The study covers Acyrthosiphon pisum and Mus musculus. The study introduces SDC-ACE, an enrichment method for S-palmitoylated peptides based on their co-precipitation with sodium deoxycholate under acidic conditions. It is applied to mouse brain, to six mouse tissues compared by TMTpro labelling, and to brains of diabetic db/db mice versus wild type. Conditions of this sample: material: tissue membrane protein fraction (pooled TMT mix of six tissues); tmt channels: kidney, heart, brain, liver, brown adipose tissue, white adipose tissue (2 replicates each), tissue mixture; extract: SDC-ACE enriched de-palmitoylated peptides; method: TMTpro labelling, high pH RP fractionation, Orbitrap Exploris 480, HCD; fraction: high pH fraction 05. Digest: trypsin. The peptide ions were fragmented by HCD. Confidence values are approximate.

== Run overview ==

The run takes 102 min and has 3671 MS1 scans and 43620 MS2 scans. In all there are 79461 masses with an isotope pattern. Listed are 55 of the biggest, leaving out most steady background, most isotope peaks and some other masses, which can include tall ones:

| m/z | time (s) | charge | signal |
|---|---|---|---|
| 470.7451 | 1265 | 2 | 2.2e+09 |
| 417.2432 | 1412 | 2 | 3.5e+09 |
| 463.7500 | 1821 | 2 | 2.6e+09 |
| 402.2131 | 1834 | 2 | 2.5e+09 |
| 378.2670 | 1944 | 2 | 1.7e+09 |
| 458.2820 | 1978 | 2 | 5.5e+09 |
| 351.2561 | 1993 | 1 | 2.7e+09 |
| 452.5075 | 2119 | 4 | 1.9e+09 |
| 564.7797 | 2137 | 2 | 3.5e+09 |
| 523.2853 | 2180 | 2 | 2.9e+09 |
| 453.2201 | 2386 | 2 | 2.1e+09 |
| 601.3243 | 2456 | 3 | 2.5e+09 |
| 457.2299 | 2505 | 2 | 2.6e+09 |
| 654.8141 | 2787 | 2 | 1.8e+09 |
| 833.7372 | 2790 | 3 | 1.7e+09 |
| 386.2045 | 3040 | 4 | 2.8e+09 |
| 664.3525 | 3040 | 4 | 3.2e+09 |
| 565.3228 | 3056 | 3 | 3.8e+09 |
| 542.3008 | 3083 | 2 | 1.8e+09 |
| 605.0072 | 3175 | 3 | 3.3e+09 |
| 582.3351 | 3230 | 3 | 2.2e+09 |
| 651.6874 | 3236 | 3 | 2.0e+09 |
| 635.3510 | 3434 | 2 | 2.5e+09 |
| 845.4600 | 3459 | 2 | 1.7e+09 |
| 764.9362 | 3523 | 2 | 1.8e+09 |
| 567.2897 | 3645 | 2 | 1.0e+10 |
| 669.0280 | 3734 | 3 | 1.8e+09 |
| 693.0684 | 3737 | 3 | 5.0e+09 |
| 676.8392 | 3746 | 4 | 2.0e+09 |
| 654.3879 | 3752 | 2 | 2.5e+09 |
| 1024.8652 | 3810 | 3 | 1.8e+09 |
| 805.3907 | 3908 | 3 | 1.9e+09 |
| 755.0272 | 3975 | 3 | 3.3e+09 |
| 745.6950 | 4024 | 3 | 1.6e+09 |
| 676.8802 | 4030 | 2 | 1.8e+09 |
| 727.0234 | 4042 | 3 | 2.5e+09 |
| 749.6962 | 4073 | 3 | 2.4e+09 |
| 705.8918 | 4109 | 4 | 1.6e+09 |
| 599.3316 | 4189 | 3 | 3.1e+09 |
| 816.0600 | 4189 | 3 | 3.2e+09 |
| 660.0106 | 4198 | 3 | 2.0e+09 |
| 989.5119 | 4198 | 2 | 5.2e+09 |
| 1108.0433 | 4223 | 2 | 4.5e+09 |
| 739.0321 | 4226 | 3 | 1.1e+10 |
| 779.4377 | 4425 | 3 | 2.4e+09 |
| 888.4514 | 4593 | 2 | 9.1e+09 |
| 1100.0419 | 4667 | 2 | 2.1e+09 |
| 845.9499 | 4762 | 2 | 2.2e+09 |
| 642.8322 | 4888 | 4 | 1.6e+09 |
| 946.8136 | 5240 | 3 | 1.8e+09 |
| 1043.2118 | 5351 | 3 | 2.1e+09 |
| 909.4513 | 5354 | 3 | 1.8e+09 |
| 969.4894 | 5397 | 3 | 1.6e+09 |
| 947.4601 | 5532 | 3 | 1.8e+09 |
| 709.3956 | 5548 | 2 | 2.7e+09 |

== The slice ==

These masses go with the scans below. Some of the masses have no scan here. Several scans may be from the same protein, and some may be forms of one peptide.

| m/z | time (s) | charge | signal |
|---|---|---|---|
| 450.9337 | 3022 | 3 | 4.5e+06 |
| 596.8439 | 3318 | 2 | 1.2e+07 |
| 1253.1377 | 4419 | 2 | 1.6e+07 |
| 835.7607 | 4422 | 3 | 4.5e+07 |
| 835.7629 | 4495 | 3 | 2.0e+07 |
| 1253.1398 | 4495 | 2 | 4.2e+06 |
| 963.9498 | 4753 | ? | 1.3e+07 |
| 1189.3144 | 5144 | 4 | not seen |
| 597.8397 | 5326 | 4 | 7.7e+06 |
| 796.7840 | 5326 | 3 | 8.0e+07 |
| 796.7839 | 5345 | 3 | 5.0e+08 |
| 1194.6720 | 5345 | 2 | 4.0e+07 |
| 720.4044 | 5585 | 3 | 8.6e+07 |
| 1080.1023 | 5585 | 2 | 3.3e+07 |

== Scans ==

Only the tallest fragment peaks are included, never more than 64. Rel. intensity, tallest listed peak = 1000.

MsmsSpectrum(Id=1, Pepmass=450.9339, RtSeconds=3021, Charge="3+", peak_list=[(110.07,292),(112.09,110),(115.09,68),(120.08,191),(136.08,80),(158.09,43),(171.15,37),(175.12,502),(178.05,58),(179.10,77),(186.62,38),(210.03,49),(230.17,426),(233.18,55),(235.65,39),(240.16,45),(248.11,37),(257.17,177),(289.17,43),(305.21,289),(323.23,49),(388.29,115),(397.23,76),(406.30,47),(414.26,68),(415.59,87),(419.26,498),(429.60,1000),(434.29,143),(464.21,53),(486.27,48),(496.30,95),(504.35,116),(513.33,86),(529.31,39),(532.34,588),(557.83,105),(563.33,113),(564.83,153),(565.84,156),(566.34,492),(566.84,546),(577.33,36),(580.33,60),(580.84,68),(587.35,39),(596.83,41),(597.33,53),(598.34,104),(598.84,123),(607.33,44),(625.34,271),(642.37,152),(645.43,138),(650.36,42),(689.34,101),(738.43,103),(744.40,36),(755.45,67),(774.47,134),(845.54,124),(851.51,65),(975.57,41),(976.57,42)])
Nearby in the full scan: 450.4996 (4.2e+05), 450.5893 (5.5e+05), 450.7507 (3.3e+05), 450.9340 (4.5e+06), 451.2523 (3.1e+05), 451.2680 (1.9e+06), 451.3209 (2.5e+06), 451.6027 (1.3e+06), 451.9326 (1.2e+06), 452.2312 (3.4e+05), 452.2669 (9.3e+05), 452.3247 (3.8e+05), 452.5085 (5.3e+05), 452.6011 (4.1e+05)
Match: [TMTpro]-NLIEVM[Oxidation]RR (0.98)
Protein: Sorting and assembly machinery component 50 homolog (Samm50, Q8BGH2)
Peak labels: 429.60 precursor-64^3 | 532.34 b2 | 175.12 y1 | 419.26 b1 | 305.21 intact tag | 257.17 y4-64^2 | 642.37 y5-64 | 645.43 b3 | 774.47 b4 | 504.35 a2 | 112.09 imm. R-17 | 689.34 y5-17 | 513.33 y4-64 | 414.26 y3-64 | 755.45 y6-64 | 158.09 y1-17 | 289.17 y4^2 | 577.33 y4

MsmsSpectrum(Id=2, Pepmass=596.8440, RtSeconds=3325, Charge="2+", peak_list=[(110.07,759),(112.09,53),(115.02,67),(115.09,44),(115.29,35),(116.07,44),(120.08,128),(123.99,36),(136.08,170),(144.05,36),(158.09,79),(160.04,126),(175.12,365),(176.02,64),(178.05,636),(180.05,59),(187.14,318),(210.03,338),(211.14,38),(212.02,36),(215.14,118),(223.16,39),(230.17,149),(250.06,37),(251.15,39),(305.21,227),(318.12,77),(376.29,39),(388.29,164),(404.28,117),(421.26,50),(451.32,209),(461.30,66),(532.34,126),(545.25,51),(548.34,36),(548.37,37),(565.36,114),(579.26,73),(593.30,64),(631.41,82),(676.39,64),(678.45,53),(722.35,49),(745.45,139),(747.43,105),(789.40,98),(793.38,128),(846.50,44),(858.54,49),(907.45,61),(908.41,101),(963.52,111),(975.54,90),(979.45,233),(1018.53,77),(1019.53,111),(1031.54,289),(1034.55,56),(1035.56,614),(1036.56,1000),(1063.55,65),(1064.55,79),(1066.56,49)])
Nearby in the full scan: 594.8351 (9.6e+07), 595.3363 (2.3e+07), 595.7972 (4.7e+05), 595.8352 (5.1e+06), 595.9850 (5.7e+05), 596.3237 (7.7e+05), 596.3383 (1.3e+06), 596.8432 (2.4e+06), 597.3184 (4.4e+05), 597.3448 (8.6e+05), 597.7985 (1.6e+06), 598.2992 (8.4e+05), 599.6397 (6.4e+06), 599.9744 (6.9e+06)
Match: [TMTpro]-VQVNLC[Carbamidomethyl]R (0.90)
Protein: Death-associated protein kinase 1 (Dapk1, Q80YE7)
Peak labels: 175.12 y1 | 305.21 intact tag | 745.45 b4 | 532.34 b2 | 404.28 b1 | 789.40 y6 | 631.41 b3 | 158.09 y1-17 | 318.12 y2-17 | 112.09 imm. R-17 | 545.25 y4-17 | 858.54 b5 | 376.29 a1
Looks chimeric with: [TMTpro]-GVSQAVEHINK[TMTpro] (3+, m/z 597.35): 451.32 y1 | 461.30 b2 | 548.34 b3 | 565.36 y2 | 676.39 b4 | 678.45 y3 | 747.43 b5 | 846.50 b6 | 975.54 b7

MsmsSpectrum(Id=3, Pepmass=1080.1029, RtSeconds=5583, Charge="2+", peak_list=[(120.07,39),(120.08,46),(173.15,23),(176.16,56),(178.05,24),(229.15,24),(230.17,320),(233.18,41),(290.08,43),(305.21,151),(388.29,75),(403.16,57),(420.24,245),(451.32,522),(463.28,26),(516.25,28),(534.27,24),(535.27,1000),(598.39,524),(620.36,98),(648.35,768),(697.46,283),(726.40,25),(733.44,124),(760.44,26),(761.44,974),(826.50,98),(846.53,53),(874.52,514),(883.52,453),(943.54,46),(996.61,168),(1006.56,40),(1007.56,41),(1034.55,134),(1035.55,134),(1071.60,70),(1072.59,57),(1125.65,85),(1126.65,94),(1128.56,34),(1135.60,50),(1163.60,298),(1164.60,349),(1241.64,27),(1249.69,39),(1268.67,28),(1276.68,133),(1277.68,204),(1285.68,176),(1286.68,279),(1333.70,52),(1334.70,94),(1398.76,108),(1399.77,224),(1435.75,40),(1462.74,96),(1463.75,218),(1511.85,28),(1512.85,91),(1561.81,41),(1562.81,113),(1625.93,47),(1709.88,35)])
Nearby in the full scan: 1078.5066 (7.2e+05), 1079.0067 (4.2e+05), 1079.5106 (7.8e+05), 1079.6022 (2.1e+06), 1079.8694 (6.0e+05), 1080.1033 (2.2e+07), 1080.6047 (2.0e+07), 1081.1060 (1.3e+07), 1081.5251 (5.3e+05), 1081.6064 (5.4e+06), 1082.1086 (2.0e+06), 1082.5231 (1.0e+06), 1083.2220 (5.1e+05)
Match: [TMTpro]-DDIIIC[Carbamidomethyl]EIGEVFK[TMTpro] (0.99)
Protein: Sorting and assembly machinery component 50 homolog (Samm50, Q8BGH2)
Peak labels: 535.27 b2 | 761.44 b4 | 648.35 b3 | 598.39 y2 | 451.32 y1 | 874.52 b5 | 883.52 y5 | 1164.60 b7 13C | 1163.60 b7 | 697.46 y3 | 420.24 b1 | 1277.68 b8 13C | 1285.68 y8 | 996.61 y6 | 305.21 intact tag | 1034.55 b6 | 1035.55 b6 13C | 1276.68 b8 | 733.44 a4 | 1398.76 y9 | 620.36 a3 | 826.50 y4 | 1462.74 b10 | 1126.65 y7 13C | 1125.65 y7 | 403.16 IC[Carbamidomethyl]E internal | 846.53 a5 | 1333.70 b9 | 1135.60 a7 | 120.08 imm. F | 290.08 C[Carbamidomethyl]E internal | 1007.56 a6 13C | 1561.81 b11 | 1006.56 a6 | 516.25 IIC[Carbamidomethyl]E internal | 1511.85 y10

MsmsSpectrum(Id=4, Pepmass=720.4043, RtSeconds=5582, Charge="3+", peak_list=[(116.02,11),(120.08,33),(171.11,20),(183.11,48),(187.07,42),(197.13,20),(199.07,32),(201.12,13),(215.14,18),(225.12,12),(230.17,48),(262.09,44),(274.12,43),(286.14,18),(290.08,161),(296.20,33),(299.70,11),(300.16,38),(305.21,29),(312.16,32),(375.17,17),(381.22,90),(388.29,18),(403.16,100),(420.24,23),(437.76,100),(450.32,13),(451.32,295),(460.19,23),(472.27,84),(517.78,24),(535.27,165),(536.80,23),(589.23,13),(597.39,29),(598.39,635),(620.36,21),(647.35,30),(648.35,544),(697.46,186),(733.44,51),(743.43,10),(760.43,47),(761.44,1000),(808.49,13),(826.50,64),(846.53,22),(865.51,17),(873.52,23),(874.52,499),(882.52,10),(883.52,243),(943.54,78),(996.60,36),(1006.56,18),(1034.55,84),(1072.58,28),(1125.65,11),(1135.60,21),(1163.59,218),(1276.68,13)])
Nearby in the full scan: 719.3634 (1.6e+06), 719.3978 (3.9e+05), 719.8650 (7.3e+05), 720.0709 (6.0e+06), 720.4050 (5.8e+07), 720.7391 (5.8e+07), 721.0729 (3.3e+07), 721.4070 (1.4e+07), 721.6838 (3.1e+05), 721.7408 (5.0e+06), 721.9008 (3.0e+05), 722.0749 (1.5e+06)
Same neutral mass as scan 3, in a different charge state and at about the same time. Recurring here: scan 3's b8, y1, y2, y3, y4, y5, y6 and y7.
Match: [TMTpro]-DDIIIC[Carbamidomethyl]EIGEVFK[TMTpro] (0.99)
Protein: Sorting and assembly machinery component 50 homolog (Samm50, Q8BGH2)
Peak labels: 761.44 b4 | 598.39 y2 | 648.35 b3 | 874.52 b5 | 451.32 y1 | 883.52 y5 | 1163.59 b7 | 697.46 y3 | 535.27 b2 | 290.08 C[Carbamidomethyl]E internal | 403.16 IC[Carbamidomethyl]E internal | 1034.55 b6 | 826.50 y4 | 733.44 a4 | 262.09 C[Carbamidomethyl]E-28 internal | 274.12 IC[Carbamidomethyl] internal | 187.07 GE internal | 300.16 EIG internal | 996.60 y6 | 120.08 imm. F | 305.21 intact tag | 420.24 b1 | 460.19 C[Carbamidomethyl]EIG internal | 846.53 a5 | 620.36 a3 | 1135.60 a7 | 171.11 IG internal | 1006.56 a6 | 286.14 GEV internal | 865.51 y5-18 | 808.49 y4-18 | 1276.68 b8 | 299.70 y2^2 | 1125.65 y7 | 743.43 b4-18

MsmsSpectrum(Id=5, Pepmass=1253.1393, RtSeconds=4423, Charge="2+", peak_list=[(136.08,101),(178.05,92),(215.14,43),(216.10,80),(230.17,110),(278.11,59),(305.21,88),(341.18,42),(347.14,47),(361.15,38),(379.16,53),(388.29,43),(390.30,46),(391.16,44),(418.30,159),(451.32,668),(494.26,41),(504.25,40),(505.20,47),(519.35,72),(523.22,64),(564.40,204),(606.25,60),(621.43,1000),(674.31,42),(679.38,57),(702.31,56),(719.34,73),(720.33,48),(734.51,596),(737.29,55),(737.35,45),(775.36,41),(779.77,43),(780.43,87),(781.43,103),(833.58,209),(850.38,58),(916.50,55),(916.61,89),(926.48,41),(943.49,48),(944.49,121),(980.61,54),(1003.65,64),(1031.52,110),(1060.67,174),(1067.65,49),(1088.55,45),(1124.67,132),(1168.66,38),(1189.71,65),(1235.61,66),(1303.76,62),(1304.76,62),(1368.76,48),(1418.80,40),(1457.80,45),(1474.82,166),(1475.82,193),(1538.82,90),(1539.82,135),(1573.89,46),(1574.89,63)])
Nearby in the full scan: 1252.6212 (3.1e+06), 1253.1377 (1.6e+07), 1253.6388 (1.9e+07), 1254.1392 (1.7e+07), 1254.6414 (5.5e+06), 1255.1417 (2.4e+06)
Match: LTGSYNTMVGNNEGSM[Oxidation]VLGLK[TMTpro] (0.99)
Protein: Sorting and assembly machinery component 50 homolog (Samm50, Q8BGH2)
Peak labels: 621.43 y3 | 451.32 y1 | 734.51 y4 | 833.58 y5 | 564.40 y2 | 1475.82 y12-64 13C | 1060.67 y8-64 | 1474.82 y12-64 | 1539.82 y12 13C | 1124.67 y8 | 136.08 imm. Y | 1538.82 y12 | 916.61 y6-64 | 305.21 intact tag | 216.10 NT internal | 719.34 b7-18 | 1189.71 y9-64 | 1003.65 y7-64 | 1574.89 y13-64 13C | 1304.76 y10-64 13C | 1303.76 y10-64 | 278.11 YN internal | 850.38 b8-18 | 980.61 y6 | 379.16 YNT internal | 1067.65 y7 | 347.14 NTM internal | 1573.89 y13-64 | 737.35 b7 | 391.16 GSM[Oxidation]V internal | 215.14 b2 | 341.18 b4-18 | 926.48 y15-18^2 | 504.25 b5-18 | 361.15 YNT-18 internal

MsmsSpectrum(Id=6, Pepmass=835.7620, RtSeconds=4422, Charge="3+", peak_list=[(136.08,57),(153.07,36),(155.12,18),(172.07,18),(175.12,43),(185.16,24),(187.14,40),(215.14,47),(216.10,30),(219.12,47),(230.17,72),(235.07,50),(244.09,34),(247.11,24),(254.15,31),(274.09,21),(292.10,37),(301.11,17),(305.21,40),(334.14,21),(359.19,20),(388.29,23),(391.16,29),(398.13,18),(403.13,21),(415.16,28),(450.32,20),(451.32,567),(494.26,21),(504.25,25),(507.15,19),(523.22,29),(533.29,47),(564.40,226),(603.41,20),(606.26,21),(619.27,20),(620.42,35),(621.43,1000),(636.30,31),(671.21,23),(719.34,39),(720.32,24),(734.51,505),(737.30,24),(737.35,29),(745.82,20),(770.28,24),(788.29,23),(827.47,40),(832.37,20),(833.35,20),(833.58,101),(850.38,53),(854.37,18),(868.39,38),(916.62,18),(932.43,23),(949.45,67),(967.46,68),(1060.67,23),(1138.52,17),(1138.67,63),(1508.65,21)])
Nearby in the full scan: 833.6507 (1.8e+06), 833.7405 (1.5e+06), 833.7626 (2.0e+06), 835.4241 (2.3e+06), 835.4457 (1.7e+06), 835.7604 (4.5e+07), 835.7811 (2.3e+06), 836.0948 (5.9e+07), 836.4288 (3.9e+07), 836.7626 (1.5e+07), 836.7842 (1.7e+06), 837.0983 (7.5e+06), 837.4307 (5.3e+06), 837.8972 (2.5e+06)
The same neutral mass as scan 5, at another charge and at about the same time. Recurring here: that scan's b2, b7, y1, y2, y3, y4 and y5.
Match: LTGSYNTMVGNNEGSM[Oxidation]VLGLK[TMTpro] (0.99)
Protein: Sorting and assembly machinery component 50 homolog (Samm50, Q8BGH2)
Peak labels: 621.43 y3 | 451.32 y1 | 734.51 y4 | 564.40 y2 | 833.58 y5 | 967.46 b9 | 949.45 b9-18 | 136.08 imm. Y | 850.38 b8-18 | 235.07 SM[Oxidation] internal | 215.14 b2 | 219.12 M[Oxidation]V-28 internal | 305.21 intact tag | 187.14 a2 | 719.34 b7-18 | 868.39 b8 | 292.10 GSM[Oxidation] internal | 244.09 NE internal | 636.30 b6 | 254.15 b3-18 | 216.10 NT internal | 391.16 GSM[Oxidation]V internal | 737.35 b7 | 415.16 GNNE internal | 504.25 b5-18 | 247.11 M[Oxidation]V internal | 720.32 b7-17 | 1060.67 y8-64 | 274.09 GSM[Oxidation]-18 internal | 334.14 SM[Oxidation]V internal | 359.19 b4 | 619.27 b6-17 | 603.41 y3-18 | 916.62 y6-64 | 172.07 GN internal | 301.11 NEG internal | 1138.52 b11

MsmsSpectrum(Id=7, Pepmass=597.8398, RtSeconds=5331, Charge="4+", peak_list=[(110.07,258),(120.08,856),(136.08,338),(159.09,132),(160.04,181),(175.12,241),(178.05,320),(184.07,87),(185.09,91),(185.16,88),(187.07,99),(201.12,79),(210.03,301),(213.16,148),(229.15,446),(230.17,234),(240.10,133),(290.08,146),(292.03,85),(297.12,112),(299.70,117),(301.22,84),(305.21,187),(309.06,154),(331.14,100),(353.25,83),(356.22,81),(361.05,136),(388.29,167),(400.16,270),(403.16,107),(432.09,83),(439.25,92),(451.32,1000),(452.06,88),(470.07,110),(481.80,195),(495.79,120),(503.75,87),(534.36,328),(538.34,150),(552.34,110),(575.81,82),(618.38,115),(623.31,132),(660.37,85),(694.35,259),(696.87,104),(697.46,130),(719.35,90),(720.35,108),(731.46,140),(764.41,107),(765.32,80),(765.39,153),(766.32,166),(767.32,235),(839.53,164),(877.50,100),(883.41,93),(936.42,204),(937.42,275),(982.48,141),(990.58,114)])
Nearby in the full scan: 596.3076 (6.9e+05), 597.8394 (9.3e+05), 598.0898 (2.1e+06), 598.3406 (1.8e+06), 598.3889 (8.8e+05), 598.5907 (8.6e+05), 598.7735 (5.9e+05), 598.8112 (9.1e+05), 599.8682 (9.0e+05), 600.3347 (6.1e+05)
Compared with scan 3, the neutral mass is about 229.14 Da heavier. Shared peaks include scan 3's y1 and y3. Moved by the same mass: that scan's b2 to 764.41 (b4 here), b3 to 877.50 (b5 here), b4 to 990.58 (b6 here).
Match: TK[TMTpro]DDIIIC[Carbamidomethyl]EIGEVFK[TMTpro] (0.99)
Protein: Sorting and assembly machinery component 50 homolog (Samm50, Q8BGH2)
Peak labels: 451.32 y1 | 120.08 imm. F | 534.36 b2 | 305.21 intact tag | 697.46 y3 | 495.79 b6^2 | 299.70 y2^2 | 990.58 b6 | 552.34 b7^2 | 403.16 IC[Carbamidomethyl]E internal | 764.41 b4 | 696.87 b9^2 | 877.50 b5 | 439.25 b5^2

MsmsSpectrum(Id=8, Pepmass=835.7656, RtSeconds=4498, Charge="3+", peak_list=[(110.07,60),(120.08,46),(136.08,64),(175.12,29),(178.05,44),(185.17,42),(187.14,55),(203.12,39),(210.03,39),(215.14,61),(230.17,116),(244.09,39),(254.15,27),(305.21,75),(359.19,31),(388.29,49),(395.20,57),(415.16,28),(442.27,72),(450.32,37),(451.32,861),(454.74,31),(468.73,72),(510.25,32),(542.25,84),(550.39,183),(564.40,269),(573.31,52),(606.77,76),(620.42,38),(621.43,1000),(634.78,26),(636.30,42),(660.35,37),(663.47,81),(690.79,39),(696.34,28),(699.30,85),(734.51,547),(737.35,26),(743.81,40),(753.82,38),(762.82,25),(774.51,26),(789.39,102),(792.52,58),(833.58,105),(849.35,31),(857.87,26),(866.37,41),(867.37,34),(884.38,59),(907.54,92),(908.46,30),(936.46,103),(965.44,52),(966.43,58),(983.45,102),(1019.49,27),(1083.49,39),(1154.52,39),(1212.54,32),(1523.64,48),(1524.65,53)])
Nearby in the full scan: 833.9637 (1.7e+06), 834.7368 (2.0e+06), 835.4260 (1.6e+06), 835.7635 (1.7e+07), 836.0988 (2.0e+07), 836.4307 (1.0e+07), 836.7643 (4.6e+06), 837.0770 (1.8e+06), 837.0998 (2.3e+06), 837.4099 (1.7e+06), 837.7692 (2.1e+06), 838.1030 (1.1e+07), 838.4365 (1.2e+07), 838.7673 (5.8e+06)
The same precursor as scan 6. A modification may sit on another residue here, which would move the fragments between the two sites. Shared peaks include that scan's b4, b6, b7, y1, y2, y3, y4 and y5.
Match: LTGSYNTM[Oxidation]VGNNEGSMVLGLK[TMTpro] (0.90)
Protein: Sorting and assembly machinery component 50 homolog (Samm50, Q8BGH2)
Peak labels: 621.43 y3 | 451.32 y1 | 734.51 y4 | 564.40 y2 | 833.58 y5 | 983.45 b9 | 305.21 intact tag | 136.08 imm. Y | 215.14 b2 | 884.38 b8 | 966.43 b9-17 | 187.14 a2 | 1524.65 b15-18 13C | 965.44 b9-18 | 1523.64 b15-18 | 636.30 b6 | 866.37 b8-18 | 244.09 NE internal | 1154.52 b11 | 359.19 b4 | 415.16 GNNE internal | 254.15 b3-18 | 737.35 b7

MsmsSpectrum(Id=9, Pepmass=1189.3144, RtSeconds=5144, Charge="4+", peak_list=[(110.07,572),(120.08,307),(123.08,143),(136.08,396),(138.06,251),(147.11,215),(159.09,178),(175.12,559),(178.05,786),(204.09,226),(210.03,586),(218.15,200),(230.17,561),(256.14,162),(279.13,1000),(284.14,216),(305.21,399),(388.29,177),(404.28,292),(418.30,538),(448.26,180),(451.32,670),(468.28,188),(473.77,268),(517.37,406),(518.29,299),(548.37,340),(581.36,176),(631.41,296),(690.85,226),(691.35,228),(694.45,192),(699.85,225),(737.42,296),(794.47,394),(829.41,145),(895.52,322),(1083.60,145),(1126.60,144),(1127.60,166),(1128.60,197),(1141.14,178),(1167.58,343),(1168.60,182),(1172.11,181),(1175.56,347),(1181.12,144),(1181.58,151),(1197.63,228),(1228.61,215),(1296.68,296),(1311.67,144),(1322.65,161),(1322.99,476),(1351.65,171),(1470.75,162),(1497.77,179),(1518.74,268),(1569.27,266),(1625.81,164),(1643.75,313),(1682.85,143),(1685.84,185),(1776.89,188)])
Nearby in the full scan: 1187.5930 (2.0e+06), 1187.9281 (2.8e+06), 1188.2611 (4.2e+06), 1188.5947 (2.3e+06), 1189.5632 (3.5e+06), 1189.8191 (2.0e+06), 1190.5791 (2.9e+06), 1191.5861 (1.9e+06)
Match: no peptide assigned

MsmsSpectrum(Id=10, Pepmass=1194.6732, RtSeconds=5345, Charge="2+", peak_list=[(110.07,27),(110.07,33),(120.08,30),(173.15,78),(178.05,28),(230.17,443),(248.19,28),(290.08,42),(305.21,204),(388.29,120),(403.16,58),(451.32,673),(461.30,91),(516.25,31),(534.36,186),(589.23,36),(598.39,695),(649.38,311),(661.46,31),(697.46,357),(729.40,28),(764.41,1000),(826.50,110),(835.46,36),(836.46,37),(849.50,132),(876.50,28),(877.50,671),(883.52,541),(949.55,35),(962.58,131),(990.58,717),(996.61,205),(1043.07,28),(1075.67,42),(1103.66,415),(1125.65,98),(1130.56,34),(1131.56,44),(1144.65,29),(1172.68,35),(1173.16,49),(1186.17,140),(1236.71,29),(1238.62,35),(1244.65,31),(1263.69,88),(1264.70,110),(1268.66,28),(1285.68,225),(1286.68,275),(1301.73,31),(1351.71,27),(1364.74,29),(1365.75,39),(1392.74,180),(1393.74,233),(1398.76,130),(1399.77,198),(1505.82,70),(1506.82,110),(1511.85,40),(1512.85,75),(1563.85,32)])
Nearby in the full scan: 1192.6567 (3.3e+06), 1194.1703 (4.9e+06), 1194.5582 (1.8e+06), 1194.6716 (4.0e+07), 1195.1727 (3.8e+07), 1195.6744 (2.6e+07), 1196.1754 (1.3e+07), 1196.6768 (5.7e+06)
The same neutral mass as scan 7, at another charge and at about the same time. Shared peaks include that scan's b2, b4, b5, b6, y1 and y3.
Match: TK[TMTpro]DDIIIC[Carbamidomethyl]EIGEVFK[TMTpro] (0.99)
Protein: Sorting and assembly machinery component 50 homolog (Samm50, Q8BGH2)
Peak labels: 764.41 b4 | 990.58 b6 | 598.39 y2 | 451.32 y1 | 877.50 b5 | 883.52 y5 | 1103.66 b7 | 697.46 y3 | 649.38 b3 | 1286.68 y8 13C | 1393.74 b9 13C | 1285.68 y8 | 996.61 y6 | 305.21 intact tag | 1399.77 y9 13C | 534.36 b2 | 1392.74 b9 | 1186.17 precursor-17^2 | 849.50 a5 | 962.58 a6 | 1398.76 y9 | 826.50 y4 | 1506.82 b10 13C | 1264.70 b8 13C | 1125.65 y7 | 1263.69 b8 | 1505.82 b10 | 403.16 IC[Carbamidomethyl]E internal | 290.08 C[Carbamidomethyl]E internal | 1075.67 a7 | 1511.85 y10 | 1365.75 a9 13C | 516.25 IIC[Carbamidomethyl]E internal | 120.08 imm. F | 1364.74 a9

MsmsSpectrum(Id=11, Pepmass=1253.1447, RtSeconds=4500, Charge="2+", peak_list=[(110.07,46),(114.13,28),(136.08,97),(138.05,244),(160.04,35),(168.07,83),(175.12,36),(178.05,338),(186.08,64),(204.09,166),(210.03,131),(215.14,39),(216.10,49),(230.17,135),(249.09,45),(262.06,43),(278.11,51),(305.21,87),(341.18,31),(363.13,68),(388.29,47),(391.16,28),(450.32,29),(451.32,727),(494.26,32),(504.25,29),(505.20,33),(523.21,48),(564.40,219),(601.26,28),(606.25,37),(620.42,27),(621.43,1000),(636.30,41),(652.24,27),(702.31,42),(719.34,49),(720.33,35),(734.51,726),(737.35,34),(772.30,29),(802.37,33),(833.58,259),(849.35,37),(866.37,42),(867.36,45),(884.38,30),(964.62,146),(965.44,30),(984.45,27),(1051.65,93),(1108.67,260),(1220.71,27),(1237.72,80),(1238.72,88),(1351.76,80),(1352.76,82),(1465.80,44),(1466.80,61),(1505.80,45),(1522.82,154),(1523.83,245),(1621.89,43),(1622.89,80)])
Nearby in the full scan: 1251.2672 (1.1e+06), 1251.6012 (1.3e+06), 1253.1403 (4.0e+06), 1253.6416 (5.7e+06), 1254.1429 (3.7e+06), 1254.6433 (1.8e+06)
The same neutral mass as scan 8, in a different charge state and at about the same time. Recurring here: that scan's b6, b7, b8, y1, y2, y3, y4 and y5.
Match: LTGSYNTM[Oxidation]VGNNEGSMVLGLK[TMTpro] (0.90)
Protein: Sorting and assembly machinery component 50 homolog (Samm50, Q8BGH2)
Peak labels: 621.43 y3 | 451.32 y1 | 734.51 y4 | 1108.67 y8 | 833.58 y5 | 1523.83 y12 13C | 564.40 y2 | 1522.82 y12 | 964.62 y6 | 136.08 imm. Y | 1051.65 y7 | 1238.72 y9 13C | 305.21 intact tag | 1352.76 y10 13C | 1622.89 y13 13C | 1351.76 y10 | 1237.72 y9 | 363.13 NTM[Oxidation] internal | 1466.80 y11 13C | 278.11 YN internal | 216.10 NT internal | 719.34 b7-18 | 1505.80 y12-17 | 867.36 b8-17 | 249.09 TM[Oxidation] internal | 1465.80 y11 | 1621.89 y13 | 866.37 b8-18 | 636.30 b6 | 215.14 b2 | 720.33 b7-17 | 737.35 b7 | 341.18 b4-18 | 884.38 b8 | 965.44 b9-18 | 504.25 b5-18

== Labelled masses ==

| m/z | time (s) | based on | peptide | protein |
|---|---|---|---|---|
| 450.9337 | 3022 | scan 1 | [TMTpro]-NLIEVM[Oxidation]RR | Samm50 |
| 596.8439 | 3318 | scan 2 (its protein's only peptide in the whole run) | [TMTpro]-VQVNLC[Carbamidomethyl]R | Dapk1 (rests on one peptide) |
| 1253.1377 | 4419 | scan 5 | LTGSYNTMVGNNEGSM[Oxidation]VLGLK[TMTpro] | Samm50 |
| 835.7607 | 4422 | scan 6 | LTGSYNTMVGNNEGSM[Oxidation]VLGLK[TMTpro] | Samm50 |
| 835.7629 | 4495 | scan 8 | LTGSYNTM[Oxidation]VGNNEGSMVLGLK[TMTpro] | Samm50 |
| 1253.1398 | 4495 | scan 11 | LTGSYNTM[Oxidation]VGNNEGSMVLGLK[TMTpro] | Samm50 |
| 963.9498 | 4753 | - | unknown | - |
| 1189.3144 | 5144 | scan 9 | unknown | - |
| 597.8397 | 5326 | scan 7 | TK[TMTpro]DDIIIC[Carbamidomethyl]EIGEVFK[TMTpro] | Samm50 |
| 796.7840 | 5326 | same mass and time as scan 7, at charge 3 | TK[TMTpro]DDIIIC[Carbamidomethyl]EIGEVFK[TMTpro] | Samm50 |
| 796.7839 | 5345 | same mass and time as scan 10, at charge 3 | TK[TMTpro]DDIIIC[Carbamidomethyl]EIGEVFK[TMTpro] | Samm50 |
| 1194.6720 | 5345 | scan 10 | TK[TMTpro]DDIIIC[Carbamidomethyl]EIGEVFK[TMTpro] | Samm50 |
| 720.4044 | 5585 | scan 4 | [TMTpro]-DDIIIC[Carbamidomethyl]EIGEVFK[TMTpro] | Samm50 |
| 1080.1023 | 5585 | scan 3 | [TMTpro]-DDIIIC[Carbamidomethyl]EIGEVFK[TMTpro] | Samm50 |

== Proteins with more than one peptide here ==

- Scans 1, 3, 4, 5, 6, 7, 8, 10 and 11: 4 peptides of Sorting and assembly machinery component 50 homolog (Samm50, Q8BGH2). These scans cover residues 58-72, 75-82 and 128-148 of its 469 residues.